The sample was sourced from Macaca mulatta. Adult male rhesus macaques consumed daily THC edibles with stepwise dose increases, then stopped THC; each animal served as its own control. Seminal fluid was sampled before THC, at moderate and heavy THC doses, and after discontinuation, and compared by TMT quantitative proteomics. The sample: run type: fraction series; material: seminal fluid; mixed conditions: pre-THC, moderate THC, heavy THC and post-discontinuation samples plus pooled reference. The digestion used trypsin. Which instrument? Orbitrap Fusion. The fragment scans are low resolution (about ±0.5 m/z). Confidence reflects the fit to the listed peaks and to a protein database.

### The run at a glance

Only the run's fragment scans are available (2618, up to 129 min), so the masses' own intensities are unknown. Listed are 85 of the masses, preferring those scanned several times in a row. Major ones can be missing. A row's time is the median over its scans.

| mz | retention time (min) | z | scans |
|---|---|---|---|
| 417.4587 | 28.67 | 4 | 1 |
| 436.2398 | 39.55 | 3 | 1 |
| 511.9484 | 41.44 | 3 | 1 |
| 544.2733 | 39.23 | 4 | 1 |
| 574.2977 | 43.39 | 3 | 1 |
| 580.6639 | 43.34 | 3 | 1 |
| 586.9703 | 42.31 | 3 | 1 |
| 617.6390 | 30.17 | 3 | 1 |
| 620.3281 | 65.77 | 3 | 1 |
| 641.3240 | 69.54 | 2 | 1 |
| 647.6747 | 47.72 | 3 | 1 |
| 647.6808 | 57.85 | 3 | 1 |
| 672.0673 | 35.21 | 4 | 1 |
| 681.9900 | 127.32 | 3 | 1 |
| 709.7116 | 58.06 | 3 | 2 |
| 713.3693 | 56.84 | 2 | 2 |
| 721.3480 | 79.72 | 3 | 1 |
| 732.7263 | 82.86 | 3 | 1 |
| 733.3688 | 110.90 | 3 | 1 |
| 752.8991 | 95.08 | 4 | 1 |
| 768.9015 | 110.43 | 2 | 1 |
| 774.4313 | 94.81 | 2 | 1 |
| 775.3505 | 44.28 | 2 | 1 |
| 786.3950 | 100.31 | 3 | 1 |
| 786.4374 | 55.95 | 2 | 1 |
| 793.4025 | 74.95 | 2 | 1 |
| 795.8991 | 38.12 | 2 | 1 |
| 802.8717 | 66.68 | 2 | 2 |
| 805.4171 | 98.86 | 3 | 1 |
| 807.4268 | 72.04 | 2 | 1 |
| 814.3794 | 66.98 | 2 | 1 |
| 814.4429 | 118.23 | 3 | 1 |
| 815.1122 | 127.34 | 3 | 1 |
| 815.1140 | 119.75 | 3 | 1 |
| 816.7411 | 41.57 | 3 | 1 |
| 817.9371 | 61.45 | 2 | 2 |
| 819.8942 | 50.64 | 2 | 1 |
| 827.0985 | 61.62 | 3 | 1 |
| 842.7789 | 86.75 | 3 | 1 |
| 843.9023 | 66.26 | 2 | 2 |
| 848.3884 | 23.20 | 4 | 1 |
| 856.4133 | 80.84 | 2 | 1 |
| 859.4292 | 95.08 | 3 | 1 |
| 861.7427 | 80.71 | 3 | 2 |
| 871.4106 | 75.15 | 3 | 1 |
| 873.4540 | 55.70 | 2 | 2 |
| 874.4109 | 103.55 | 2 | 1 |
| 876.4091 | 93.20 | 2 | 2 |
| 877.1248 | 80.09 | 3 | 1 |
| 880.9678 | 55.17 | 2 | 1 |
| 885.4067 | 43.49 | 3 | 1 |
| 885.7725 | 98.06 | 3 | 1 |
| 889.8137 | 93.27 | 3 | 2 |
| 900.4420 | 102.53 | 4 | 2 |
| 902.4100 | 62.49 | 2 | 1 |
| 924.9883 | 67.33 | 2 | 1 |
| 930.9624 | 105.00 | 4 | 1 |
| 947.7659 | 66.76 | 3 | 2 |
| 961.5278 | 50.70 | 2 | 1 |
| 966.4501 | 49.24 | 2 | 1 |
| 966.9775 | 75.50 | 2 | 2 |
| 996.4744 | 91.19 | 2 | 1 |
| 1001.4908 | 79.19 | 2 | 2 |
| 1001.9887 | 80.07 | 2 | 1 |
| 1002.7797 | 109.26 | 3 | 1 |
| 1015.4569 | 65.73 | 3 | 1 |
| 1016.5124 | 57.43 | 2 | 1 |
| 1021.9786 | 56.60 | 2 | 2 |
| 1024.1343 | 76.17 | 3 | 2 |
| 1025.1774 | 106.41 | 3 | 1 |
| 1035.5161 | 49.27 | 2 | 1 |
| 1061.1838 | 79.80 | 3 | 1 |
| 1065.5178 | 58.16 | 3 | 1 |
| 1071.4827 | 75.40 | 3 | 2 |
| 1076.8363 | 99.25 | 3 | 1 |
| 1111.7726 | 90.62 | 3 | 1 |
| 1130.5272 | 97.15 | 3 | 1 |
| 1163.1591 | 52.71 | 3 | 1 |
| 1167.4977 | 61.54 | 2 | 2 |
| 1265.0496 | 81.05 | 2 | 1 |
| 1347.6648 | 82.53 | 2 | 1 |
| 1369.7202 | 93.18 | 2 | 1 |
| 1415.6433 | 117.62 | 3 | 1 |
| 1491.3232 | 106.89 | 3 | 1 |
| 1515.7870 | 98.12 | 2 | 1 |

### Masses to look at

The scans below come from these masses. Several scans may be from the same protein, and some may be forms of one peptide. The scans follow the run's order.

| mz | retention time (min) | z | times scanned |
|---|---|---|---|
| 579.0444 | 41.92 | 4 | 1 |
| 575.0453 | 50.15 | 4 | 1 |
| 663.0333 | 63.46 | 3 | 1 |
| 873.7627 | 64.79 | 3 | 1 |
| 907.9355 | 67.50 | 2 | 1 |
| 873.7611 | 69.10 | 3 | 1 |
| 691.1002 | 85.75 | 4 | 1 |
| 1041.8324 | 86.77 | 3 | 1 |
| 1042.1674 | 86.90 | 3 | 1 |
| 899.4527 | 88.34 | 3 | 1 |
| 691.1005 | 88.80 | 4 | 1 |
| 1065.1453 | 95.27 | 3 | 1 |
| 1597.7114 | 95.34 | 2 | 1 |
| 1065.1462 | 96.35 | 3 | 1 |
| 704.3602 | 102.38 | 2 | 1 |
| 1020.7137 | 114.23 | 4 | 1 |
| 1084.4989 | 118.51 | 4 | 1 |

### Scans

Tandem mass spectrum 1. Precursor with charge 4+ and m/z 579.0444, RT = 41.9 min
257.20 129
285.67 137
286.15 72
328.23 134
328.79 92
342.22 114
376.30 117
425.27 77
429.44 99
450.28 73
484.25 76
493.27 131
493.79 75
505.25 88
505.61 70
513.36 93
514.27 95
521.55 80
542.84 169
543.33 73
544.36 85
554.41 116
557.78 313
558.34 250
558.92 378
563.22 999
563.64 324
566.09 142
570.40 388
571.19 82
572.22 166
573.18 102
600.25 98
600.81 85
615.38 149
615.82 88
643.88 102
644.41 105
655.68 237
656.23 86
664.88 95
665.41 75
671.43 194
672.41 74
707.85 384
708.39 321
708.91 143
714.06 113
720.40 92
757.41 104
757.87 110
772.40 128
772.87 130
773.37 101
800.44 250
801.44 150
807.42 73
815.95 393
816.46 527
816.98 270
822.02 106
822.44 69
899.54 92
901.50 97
Explained peaks: 425.27: y3+, 572.22: y4+, 671.43: y5+, 800.44: y6+, 899.54: y7+, 450.28: y7++, 542.84: y9++, 600.25: y10++, 664.88: y11++, 772.40: y13++, 815.95: y14++, 376.30: b1+, 513.36: b2+, 257.20: b2++, 570.40: b3+, 285.67: b3++, 342.22: b4++, 429.44: b6++, 493.27: b7++, 557.78: b8++, 615.38: b9++, 643.88: b10++, 707.85: b11++, 757.41: b12++, 822.02: b13++, 672.41: y5+ isotope, 801.44: y6+ isotope
Sequence: [TMTpro]-AHGISSQEN[Deamidated]GQVEVM[Oxidation]LHR [very high]

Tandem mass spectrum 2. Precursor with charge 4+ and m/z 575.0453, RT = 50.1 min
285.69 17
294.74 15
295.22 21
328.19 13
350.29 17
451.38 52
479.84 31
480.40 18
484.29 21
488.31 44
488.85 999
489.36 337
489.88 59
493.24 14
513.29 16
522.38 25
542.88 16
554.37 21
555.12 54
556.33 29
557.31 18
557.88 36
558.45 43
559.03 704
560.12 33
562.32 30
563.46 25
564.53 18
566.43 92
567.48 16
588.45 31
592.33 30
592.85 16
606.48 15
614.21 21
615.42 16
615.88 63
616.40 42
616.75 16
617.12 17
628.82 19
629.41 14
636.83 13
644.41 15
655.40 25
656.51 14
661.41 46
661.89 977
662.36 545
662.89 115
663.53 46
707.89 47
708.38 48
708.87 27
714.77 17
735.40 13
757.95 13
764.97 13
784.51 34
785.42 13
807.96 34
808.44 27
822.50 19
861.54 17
Compared with scan 1, the neutral mass is about 16.00 Da lighter. The peaks in common include scan 1's b11++. Moved by the same mass, divided by the ion's charge: that scan's y5+ to 655.40, y6+ to 784.51, y10++ to 592.33, y14++ to 807.96.
Explained peaks: 655.40: y5+, 784.51: y6+, 592.33: y10++, 807.96: y14++, 707.89: b11++, 656.51: y5+ isotope, 785.42: y6+ isotope
Sequence: [TMTpro]-AHGISSQEN[Deamidated]GQVEVMLHR [high]

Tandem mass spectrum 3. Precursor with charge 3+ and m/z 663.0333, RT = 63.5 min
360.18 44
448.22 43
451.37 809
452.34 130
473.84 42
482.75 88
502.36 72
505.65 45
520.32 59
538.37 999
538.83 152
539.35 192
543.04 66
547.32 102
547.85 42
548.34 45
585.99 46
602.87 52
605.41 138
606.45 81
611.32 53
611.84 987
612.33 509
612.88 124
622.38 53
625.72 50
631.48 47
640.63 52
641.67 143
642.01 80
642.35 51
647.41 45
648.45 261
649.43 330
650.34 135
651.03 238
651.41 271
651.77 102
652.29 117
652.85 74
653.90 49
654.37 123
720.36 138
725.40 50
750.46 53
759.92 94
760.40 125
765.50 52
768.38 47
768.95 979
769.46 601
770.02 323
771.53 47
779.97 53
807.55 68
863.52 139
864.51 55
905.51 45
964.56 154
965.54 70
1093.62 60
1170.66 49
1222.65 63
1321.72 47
Explained peaks: 451.37: y1+, 538.37: y2+, 765.50: y4+, 622.38: b3+, 750.46: b4+, 863.52: b5+, 964.56: b6+, 482.75: b6++, 1093.62: b7+, 547.32: b7++, 1222.65: b8+, 611.84: b8++, 1321.72: b9+, 725.40: b10++, 768.95: b11++, 520.32: y2-H2O+, 648.45: y3-H2O+, 649.43: y3-NH3+, 473.84: b6-H2O++, 602.87: b8-H2O++, 759.92: b11-H2O++, 452.34: y1+ isotope, 650.34: y3-NH3+ isotope, 864.51: b5+ isotope, 965.54: b6+ isotope
Sequence: [TMTpro]-STEQLTEEVQSK[TMTpro] [very high]

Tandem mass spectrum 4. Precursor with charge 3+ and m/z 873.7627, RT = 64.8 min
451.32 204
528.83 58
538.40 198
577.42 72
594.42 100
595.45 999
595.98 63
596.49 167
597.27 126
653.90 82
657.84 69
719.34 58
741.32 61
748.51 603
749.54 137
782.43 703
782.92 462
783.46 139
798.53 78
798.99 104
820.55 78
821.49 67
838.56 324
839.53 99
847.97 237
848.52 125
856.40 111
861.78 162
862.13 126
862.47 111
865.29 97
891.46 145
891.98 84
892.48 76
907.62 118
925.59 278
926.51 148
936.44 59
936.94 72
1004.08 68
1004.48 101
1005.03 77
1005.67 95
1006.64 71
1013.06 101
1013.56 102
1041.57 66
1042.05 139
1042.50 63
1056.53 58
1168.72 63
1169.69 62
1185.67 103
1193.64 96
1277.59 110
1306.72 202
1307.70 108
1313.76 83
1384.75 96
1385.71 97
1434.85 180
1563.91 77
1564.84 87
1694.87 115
Explained peaks: 451.32: y1+, 856.40: y4+, 1056.53: y6+, 528.83: y6++, 719.34: b4+, 1563.91: b12+, 782.43: b12++, 838.56: y4-H2O+, 798.53: y11-H2O++, 748.51: a5+, 839.53: y4-H2O+ isotope, 1564.84: b12+ isotope
Sequence: [TMTpro]-M[Oxidation]GPIGTEADENQTVEEM[Oxidation]K[TMTpro] [low]

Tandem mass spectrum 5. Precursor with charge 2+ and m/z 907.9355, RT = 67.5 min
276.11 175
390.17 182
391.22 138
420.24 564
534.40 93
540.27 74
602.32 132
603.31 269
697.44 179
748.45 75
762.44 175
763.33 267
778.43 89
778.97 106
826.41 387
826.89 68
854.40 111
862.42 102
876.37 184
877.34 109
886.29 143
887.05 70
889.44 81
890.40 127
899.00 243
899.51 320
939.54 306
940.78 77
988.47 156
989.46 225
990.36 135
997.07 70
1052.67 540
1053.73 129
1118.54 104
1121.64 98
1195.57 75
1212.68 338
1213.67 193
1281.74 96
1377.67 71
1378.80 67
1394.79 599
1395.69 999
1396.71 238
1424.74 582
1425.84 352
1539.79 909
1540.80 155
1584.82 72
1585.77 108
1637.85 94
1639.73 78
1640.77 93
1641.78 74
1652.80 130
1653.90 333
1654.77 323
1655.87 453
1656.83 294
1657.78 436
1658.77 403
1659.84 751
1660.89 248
Explained peaks: none made
Sequence: unknown

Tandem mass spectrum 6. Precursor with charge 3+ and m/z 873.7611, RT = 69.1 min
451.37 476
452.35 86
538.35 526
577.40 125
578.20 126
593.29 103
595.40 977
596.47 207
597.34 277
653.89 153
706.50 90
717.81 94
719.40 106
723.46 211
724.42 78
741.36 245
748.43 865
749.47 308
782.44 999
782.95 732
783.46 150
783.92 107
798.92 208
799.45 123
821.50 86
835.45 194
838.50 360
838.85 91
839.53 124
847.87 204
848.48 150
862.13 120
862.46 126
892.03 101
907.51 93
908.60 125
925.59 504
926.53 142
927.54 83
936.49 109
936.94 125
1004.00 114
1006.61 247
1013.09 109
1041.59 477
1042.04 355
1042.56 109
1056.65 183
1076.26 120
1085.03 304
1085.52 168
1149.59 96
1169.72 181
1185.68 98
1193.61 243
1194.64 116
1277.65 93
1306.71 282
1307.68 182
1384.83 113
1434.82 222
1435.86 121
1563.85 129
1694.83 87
Explained peaks: 451.37: y1+, 1056.65: y6+, 719.40: b4+, 1006.61: b7+, 1563.85: b12+, 782.44: b12++, 838.50: y4-H2O+
Sequence: [TMTpro]-M[Oxidation]GPIGTEADENQTVEEM[Oxidation]K[TMTpro] [low]

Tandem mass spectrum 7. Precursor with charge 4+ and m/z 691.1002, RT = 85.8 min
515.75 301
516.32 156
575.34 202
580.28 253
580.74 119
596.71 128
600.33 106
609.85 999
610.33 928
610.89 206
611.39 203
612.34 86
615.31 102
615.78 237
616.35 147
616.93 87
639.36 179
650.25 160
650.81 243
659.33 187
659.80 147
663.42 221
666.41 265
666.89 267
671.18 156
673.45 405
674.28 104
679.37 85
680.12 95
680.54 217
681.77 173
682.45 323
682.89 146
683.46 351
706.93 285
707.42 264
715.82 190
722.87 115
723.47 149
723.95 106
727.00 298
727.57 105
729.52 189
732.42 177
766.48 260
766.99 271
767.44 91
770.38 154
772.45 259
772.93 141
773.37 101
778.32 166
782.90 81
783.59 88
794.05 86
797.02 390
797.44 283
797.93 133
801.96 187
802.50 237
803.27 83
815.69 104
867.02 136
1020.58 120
Explained peaks: 609.85: y11++, 666.41: y12++, 722.87: y13++, 766.48: y14++, 801.96: y15++, 515.75: b6++, 772.45: b11++
Sequence: [TMTpro]-DHGDWDEASLLPPLPPREDAAR [high]

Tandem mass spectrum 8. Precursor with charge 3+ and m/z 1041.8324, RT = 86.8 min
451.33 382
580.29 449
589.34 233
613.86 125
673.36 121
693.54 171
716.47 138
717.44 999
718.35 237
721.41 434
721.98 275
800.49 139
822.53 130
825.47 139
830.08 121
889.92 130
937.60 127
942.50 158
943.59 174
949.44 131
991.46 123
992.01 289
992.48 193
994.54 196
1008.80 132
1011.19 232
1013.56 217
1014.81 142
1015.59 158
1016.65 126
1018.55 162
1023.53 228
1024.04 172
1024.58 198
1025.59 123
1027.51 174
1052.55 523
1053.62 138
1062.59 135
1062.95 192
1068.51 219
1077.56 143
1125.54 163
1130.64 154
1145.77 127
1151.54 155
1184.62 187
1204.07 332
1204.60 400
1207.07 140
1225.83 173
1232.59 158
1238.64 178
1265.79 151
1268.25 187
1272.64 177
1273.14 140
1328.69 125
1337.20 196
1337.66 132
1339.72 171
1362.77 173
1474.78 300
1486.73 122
Explained peaks: 451.33: y1+, 580.29: y2+, 693.54: y3+, 822.53: y4+, 937.60: y5+, 1052.55: y6+, 1238.64: y7+, 1339.72: y8+, 1486.73: y9+, 825.47: y10++, 889.92: y11++, 1204.07: y17++, 1268.25: y18++, 589.34: b3+, 717.44: b4+, 942.50: b6+, 1013.56: b7+, 673.36: b10++, 1474.78: b11+, 943.59: b14++, 1151.54: b17++, 1272.64: b19++, 1337.20: b20++, 1027.51: b15-H2O++, 1207.07: b18-H2O++, 718.35: b4+ isotope, 1053.62: y6+ isotope
Sequence: [TMTpro]-GQVQPQASNMEYM[Oxidation]TWDDELEK[TMTpro] [very high]

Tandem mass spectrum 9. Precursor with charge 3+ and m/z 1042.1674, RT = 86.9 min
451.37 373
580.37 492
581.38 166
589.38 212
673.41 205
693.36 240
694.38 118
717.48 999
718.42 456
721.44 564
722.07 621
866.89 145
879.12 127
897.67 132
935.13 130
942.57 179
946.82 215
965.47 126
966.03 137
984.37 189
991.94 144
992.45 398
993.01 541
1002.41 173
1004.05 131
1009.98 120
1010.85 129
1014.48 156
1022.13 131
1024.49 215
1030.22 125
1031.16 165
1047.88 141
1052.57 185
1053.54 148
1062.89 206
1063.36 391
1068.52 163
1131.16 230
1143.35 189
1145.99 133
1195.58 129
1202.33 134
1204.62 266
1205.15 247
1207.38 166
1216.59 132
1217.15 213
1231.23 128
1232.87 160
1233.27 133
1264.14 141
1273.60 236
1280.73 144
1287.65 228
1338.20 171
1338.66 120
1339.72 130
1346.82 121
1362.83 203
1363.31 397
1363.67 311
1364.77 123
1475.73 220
Explained peaks: 451.37: y1+, 580.37: y2+, 693.36: y3+, 1052.57: y6+, 1339.72: y8+, 1204.62: y17++, 589.38: b3+, 717.48: b4+, 942.57: b6+, 1346.82: b10+, 1475.73: b11+, 1216.59: b18++, 1004.05: y13-H2O++, 935.13: b14-H2O++, 1264.14: b19-H2O++, 581.38: y2+ isotope, 694.38: y3+ isotope, 718.42: b4+ isotope, 1053.54: y6+ isotope
Sequence: [TMTpro]-GQVQPQASN[Deamidated]MEYM[Oxidation]TWDDELEK[TMTpro] [very low] or [TMTpro]-GQVQPQASNMEYM[Oxidation]TWDDELEK[TMTpro] picked at isotope +1 [very low] or [TMTpro]-GQVQPQ[Deamidated]ASNMEYM[Oxidation]TWDDELEK[TMTpro] [very low] or [TMTpro]-GQVQ[Deamidated]PQASNMEYM[Oxidation]TWDDELEK[TMTpro] [very low]

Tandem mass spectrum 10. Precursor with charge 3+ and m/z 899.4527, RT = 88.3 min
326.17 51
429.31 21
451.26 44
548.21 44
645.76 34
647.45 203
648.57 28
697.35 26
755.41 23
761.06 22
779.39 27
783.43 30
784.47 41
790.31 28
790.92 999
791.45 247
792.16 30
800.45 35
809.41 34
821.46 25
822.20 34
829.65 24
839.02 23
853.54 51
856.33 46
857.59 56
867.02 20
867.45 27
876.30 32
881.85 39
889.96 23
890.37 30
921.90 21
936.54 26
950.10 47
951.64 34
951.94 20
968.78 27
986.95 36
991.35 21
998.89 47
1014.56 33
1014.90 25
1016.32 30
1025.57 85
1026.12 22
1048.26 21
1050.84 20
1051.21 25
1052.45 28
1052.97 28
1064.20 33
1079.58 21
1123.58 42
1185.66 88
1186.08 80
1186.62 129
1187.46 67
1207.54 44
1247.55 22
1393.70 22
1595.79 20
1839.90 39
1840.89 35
Explained peaks: 451.26: y1+, 647.45: y3+, 857.59: y5+, 809.41: y11++, 1079.58: b7+, 1207.54: b8+, 1393.70: b9+, 697.35: b9++, 1595.79: b11+, 1839.90: b13+, 1025.57: b15++, 1123.58: b17++, 648.57: y3+ isotope, 1840.89: b13+ isotope
Sequence: [TMTpro]-AADC[Carbamidomethyl]EVEQWDSDEPIPVK[TMTpro] [high]

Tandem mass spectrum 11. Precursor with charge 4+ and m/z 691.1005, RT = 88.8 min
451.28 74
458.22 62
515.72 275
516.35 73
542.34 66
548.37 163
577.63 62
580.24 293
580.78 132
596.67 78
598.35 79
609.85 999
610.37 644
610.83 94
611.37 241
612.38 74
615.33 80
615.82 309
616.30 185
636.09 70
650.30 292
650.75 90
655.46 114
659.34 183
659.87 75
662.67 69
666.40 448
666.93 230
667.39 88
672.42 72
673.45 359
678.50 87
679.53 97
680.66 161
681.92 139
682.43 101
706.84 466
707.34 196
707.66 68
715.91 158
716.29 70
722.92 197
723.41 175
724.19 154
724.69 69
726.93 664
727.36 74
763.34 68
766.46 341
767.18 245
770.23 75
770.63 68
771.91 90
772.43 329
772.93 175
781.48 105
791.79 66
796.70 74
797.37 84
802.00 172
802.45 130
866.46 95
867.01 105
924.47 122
The same precursor as scan 7, but 3 min later. Recurring here: scan 7's b6++, b11++, y11++, y12++, y13++, y14++ and y15++.
Explained peaks: 609.85: y11++, 666.40: y12++, 722.92: y13++, 766.46: y14++, 802.00: y15++, 866.46: y16++, 458.22: b5++, 515.72: b6++, 615.82: b8++, 659.34: b9++, 715.91: b10++, 772.43: b11++, 797.37: y7-NH3+
Sequence: [TMTpro]-DHGDWDEASLLPPLPPREDAAR [high]

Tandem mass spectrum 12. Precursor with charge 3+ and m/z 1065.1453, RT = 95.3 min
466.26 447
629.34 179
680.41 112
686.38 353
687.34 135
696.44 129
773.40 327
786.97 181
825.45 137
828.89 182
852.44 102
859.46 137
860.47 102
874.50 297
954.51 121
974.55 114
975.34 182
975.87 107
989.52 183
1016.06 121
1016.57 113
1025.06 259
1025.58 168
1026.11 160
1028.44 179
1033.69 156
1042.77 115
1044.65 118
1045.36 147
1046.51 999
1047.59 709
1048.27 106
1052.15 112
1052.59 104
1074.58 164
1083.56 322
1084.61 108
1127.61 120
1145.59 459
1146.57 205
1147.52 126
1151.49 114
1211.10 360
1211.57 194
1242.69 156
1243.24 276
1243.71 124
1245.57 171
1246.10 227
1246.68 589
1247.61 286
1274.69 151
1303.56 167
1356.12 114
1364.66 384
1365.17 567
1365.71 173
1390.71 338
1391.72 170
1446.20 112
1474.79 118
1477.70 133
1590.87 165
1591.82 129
Explained peaks: 466.26: y3+, 629.34: y4+, 686.38: y5+, 773.40: y6+, 874.50: y7+, 989.52: y8+, 1046.51: y9+, 1145.59: y10+, 680.41: y12++, 1474.79: y13+, 974.55: y18++, 696.44: b3+, 825.45: b4+, 954.51: b5+, 1083.56: b6+, 1246.68: b7+, 1303.56: b8+, 1390.71: b9+, 1477.70: b10+, 1590.87: b11+, 975.34: b14++, 1025.06: b15++, 1074.58: b16++, 1211.10: b19++, 1364.66: b22++, 1446.20: b23++, 1127.61: y10-H2O+, 1016.06: b15-H2O++, 1245.57: b20-H2O++, 687.34: y5+ isotope, 1047.59: y9+ isotope, 1084.61: b6+ isotope, 1146.57: y10+ isotope, 1247.61: b7+ isotope, 1391.72: b9+ isotope, 1591.82: b11+ isotope
Sequence: [TMTpro]-EVYEEEYGSSLEDDVVGDTSGYYQR [very high]

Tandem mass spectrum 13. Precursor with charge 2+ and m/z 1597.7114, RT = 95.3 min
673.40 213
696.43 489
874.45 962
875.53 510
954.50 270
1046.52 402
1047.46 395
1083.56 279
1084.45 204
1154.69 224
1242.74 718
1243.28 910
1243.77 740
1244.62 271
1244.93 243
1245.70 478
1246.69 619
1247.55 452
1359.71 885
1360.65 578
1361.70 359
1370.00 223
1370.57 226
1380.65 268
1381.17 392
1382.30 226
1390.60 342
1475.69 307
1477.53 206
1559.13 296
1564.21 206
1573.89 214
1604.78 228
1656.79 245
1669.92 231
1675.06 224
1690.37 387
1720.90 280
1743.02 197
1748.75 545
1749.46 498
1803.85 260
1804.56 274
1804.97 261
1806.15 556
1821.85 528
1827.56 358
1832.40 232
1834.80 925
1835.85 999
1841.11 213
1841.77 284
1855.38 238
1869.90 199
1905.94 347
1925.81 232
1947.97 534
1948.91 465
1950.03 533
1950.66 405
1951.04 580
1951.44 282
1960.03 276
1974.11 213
Compared with scan 12, the neutral mass is about 0.99 Da heavier. The peaks in common include that scan's b3+, b5+, b6+, b7+ and b9+.
Explained peaks: 1245.70: y11+, 1360.65: y12+, 1475.69: y13+, 1604.78: y14+, 1948.91: y18+, 1381.17: y24++, 696.43: b3+, 954.50: b5+, 1083.56: b6+, 1246.69: b7+, 1390.60: b9+, 1834.80: b13+, 1084.45: b6+ isotope, 1247.55: b7+ isotope, 1361.70: y12+ isotope, 1835.85: b13+ isotope, 1950.03: y18+ isotope
Sequence: [TMTpro]-EVYEEEYGSSLEDDVVGDTSGYYQ[Deamidated]R [low] or [TMTpro]-EVYEEEYGSSLEDDVVGDTSGYYQR picked at isotope +1 [very low]
The extra dalton could be deamidation or an isotope peak.

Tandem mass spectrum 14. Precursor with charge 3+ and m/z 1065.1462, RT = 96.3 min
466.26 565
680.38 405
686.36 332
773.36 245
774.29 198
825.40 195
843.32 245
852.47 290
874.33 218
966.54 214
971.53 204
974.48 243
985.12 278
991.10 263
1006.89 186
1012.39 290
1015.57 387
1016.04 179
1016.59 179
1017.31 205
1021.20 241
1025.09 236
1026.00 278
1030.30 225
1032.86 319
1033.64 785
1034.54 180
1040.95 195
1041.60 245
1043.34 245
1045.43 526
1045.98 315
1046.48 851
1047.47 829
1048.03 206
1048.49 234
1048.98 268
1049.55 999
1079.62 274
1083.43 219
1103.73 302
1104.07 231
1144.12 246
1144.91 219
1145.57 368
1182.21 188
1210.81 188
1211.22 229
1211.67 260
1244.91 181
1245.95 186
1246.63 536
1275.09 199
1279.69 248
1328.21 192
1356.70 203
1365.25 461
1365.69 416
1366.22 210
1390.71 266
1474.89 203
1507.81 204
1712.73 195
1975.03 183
Same precursor as scan 12. Shared peaks include scan 12's y3+, y5+, y6+, y7+, y9+, y10+, y12++ and y18++.
Explained peaks: 466.26: y3+, 686.36: y5+, 773.36: y6+, 874.33: y7+, 1046.48: y9+, 1145.57: y10+, 680.38: y12++, 974.48: y18++, 825.40: b4+, 1083.43: b6+, 1246.63: b7+, 1390.71: b9+, 1025.09: b15++, 1211.22: b19++, 971.53: y8-H2O+, 966.54: b14-H2O++, 1016.04: b15-H2O++
Sequence: [TMTpro]-EVYEEEYGSSLEDDVVGDTSGYYQR [very high]

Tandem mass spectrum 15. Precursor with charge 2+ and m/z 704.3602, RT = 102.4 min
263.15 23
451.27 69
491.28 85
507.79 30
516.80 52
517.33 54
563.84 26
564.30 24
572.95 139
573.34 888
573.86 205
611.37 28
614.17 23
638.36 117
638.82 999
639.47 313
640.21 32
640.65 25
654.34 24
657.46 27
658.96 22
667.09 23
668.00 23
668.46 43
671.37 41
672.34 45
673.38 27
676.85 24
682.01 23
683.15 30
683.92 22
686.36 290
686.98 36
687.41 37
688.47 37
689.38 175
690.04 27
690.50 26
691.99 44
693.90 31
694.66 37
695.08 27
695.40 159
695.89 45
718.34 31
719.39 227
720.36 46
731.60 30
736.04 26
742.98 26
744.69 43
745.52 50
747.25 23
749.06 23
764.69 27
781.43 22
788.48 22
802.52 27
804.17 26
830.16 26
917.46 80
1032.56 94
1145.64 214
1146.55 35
Explained peaks: 263.15: y2+, 689.38: y6+, 917.46: y8+, 491.28: b2+, 719.39: b4+, 1032.56: b7+, 1145.64: b8+, 671.37: y6-H2O+, 788.48: a5+, 695.40: p-H2O++, 720.36: b4+ isotope, 1146.55: b8+ isotope
Sequence: [TMTpro]-GEPMPSELML [moderate]

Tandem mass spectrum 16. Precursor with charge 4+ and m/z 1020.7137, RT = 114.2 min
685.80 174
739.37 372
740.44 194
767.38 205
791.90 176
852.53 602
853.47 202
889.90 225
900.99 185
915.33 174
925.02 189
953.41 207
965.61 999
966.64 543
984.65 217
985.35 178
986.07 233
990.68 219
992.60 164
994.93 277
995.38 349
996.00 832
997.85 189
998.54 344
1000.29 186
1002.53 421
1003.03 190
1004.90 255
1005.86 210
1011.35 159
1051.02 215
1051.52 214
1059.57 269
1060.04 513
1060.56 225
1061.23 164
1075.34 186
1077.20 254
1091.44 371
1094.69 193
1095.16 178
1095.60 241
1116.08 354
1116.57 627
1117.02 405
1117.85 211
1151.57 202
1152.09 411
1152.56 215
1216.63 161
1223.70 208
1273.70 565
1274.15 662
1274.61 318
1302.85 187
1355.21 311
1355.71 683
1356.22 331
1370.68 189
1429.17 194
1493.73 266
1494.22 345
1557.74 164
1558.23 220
Explained peaks: 791.90: y13++, 995.38: y16++, 1060.04: y17++, 1116.57: y18++, 1152.09: y19++, 1216.63: y20++, 1274.15: y21++, 1355.71: y22++, 1429.17: y23++, 953.41: y23+++, 1493.73: y24++, 1558.23: y25++, 739.37: b4+, 852.53: b5+, 965.61: b6+, 1094.69: b7+, 1223.70: b8+, 1370.68: b9+, 740.44: b4+ isotope, 853.47: b5+ isotope, 966.64: b6+ isotope
Sequence: [TMTpro]-AEAYLIEEM[Oxidation]YDEAIQ[Deamidated]DYETAQEHNENDQQIR [very low] or [TMTpro]-AEAYLIEEM[Oxidation]YDEAIQDYETAQEHNEN[Deamidated]DQQIR [very low] or [TMTpro]-AEAYLIEEM[Oxidation]YDEAIQDYETAQEHNENDQ[Deamidated]QIR [very low] or [TMTpro]-AEAYLIEEM[Oxidation]YDEAIQDYETAQEHNENDQQ[Deamidated]IR [very low]
The peaks do not settle the modification site.

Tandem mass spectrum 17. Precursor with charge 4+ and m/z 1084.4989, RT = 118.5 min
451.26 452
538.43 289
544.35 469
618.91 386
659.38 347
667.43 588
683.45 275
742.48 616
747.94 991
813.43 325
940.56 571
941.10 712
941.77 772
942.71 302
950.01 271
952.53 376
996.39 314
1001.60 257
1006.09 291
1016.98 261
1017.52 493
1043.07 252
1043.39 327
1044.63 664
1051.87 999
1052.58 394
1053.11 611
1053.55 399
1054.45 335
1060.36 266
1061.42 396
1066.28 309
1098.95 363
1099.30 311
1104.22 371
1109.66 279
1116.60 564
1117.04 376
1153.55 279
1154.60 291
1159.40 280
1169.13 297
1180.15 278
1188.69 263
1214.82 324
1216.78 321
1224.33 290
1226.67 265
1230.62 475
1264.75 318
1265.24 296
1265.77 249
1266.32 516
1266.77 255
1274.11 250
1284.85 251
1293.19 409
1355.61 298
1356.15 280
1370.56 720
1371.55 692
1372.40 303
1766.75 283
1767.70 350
Explained peaks: 544.35: y4+, 659.38: y5+, 1017.52: y8+, 1154.60: y9+, 996.39: y16++, 1060.36: y17++, 1116.60: y18++, 1216.78: y20++, 1274.11: y21++, 1355.61: y22++, 618.91: b8++, 683.45: b9++, 747.94: b10++, 813.43: b11++, 952.53: b13++, 1016.98: b14++, 1052.58: b15++, 1230.62: b18++, 1264.75: b29+++
Sequence: [TMTpro]-DRAEAYLIEEMYDEAIQDYETAQEHNEN[Deamidated]DQQIR [low] or [TMTpro]-DRAEAYLIEEMYDEAIQDYETAQEHN[Deamidated]ENDQQIR [very low]
The peaks do not settle the modification site.

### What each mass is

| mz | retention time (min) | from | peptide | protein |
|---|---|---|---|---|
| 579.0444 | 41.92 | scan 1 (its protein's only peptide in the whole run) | [TMTpro]-AHGISSQEN[Deamidated]GQVEVM[Oxidation]LHR | Alpha-mannosidase (G7MSI5) (rests on one peptide) |
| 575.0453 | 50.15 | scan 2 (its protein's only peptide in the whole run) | [TMTpro]-AHGISSQEN[Deamidated]GQVEVMLHR | Alpha-mannosidase (G7MSI5) (rests on one peptide) |
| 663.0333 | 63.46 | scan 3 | [TMTpro]-STEQLTEEVQSK[TMTpro] | Ovostatin homolog 2-like (F6TLI5) |
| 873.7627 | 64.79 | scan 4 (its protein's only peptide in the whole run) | [TMTpro]-M[Oxidation]GPIGTEADENQTVEEM[Oxidation]K[TMTpro] (only a guess) | NPY2R, if the peptide is right (rests on one peptide) |
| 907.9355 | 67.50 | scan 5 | unknown | - |
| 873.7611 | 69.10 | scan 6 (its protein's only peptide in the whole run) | [TMTpro]-M[Oxidation]GPIGTEADENQTVEEM[Oxidation]K[TMTpro] (uncertain) | NPY2R, if the peptide is right (rests on one peptide) |
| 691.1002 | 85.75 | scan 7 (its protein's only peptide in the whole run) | [TMTpro]-DHGDWDEASLLPPLPPREDAAR | CREG1 (rests on one peptide) |
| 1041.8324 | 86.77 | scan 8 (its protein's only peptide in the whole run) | [TMTpro]-GQVQPQASNMEYM[Oxidation]TWDDELEK[TMTpro] | CRISPLD2 (rests on one peptide) |
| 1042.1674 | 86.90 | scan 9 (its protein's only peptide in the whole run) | [TMTpro]-GQVQPQASN[Deamidated]MEYM[Oxidation]TWDDELEK[TMTpro] (modification uncertain) | CRISPLD2 (rests on one peptide) |
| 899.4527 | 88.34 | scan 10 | [TMTpro]-AADC[Carbamidomethyl]EVEQWDSDEPIPVK[TMTpro] | GRHPR |
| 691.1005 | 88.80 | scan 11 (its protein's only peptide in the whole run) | [TMTpro]-DHGDWDEASLLPPLPPREDAAR | CREG1 (rests on one peptide) |
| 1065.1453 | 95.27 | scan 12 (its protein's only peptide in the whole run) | [TMTpro]-EVYEEEYGSSLEDDVVGDTSGYYQR | ANXA5 (rests on one peptide) |
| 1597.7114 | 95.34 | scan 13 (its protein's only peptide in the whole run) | [TMTpro]-EVYEEEYGSSLEDDVVGDTSGYYQ[Deamidated]R (uncertain) | ANXA5, if the peptide is right (rests on one peptide) |
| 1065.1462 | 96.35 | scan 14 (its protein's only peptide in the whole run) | [TMTpro]-EVYEEEYGSSLEDDVVGDTSGYYQR | ANXA5 (rests on one peptide) |
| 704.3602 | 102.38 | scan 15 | [TMTpro]-GEPMPSELML (uncertain) | GRHPR, if the peptide is right |
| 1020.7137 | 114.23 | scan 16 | [TMTpro]-AEAYLIEEM[Oxidation]YDEAIQ[Deamidated]DYETAQEHNENDQQIR (only a guess) | DNAJC3, if the peptide is right |
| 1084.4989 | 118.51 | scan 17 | [TMTpro]-DRAEAYLIEEMYDEAIQDYETAQEHNEN[Deamidated]DQQIR (uncertain) | DNAJC3, if the peptide is right |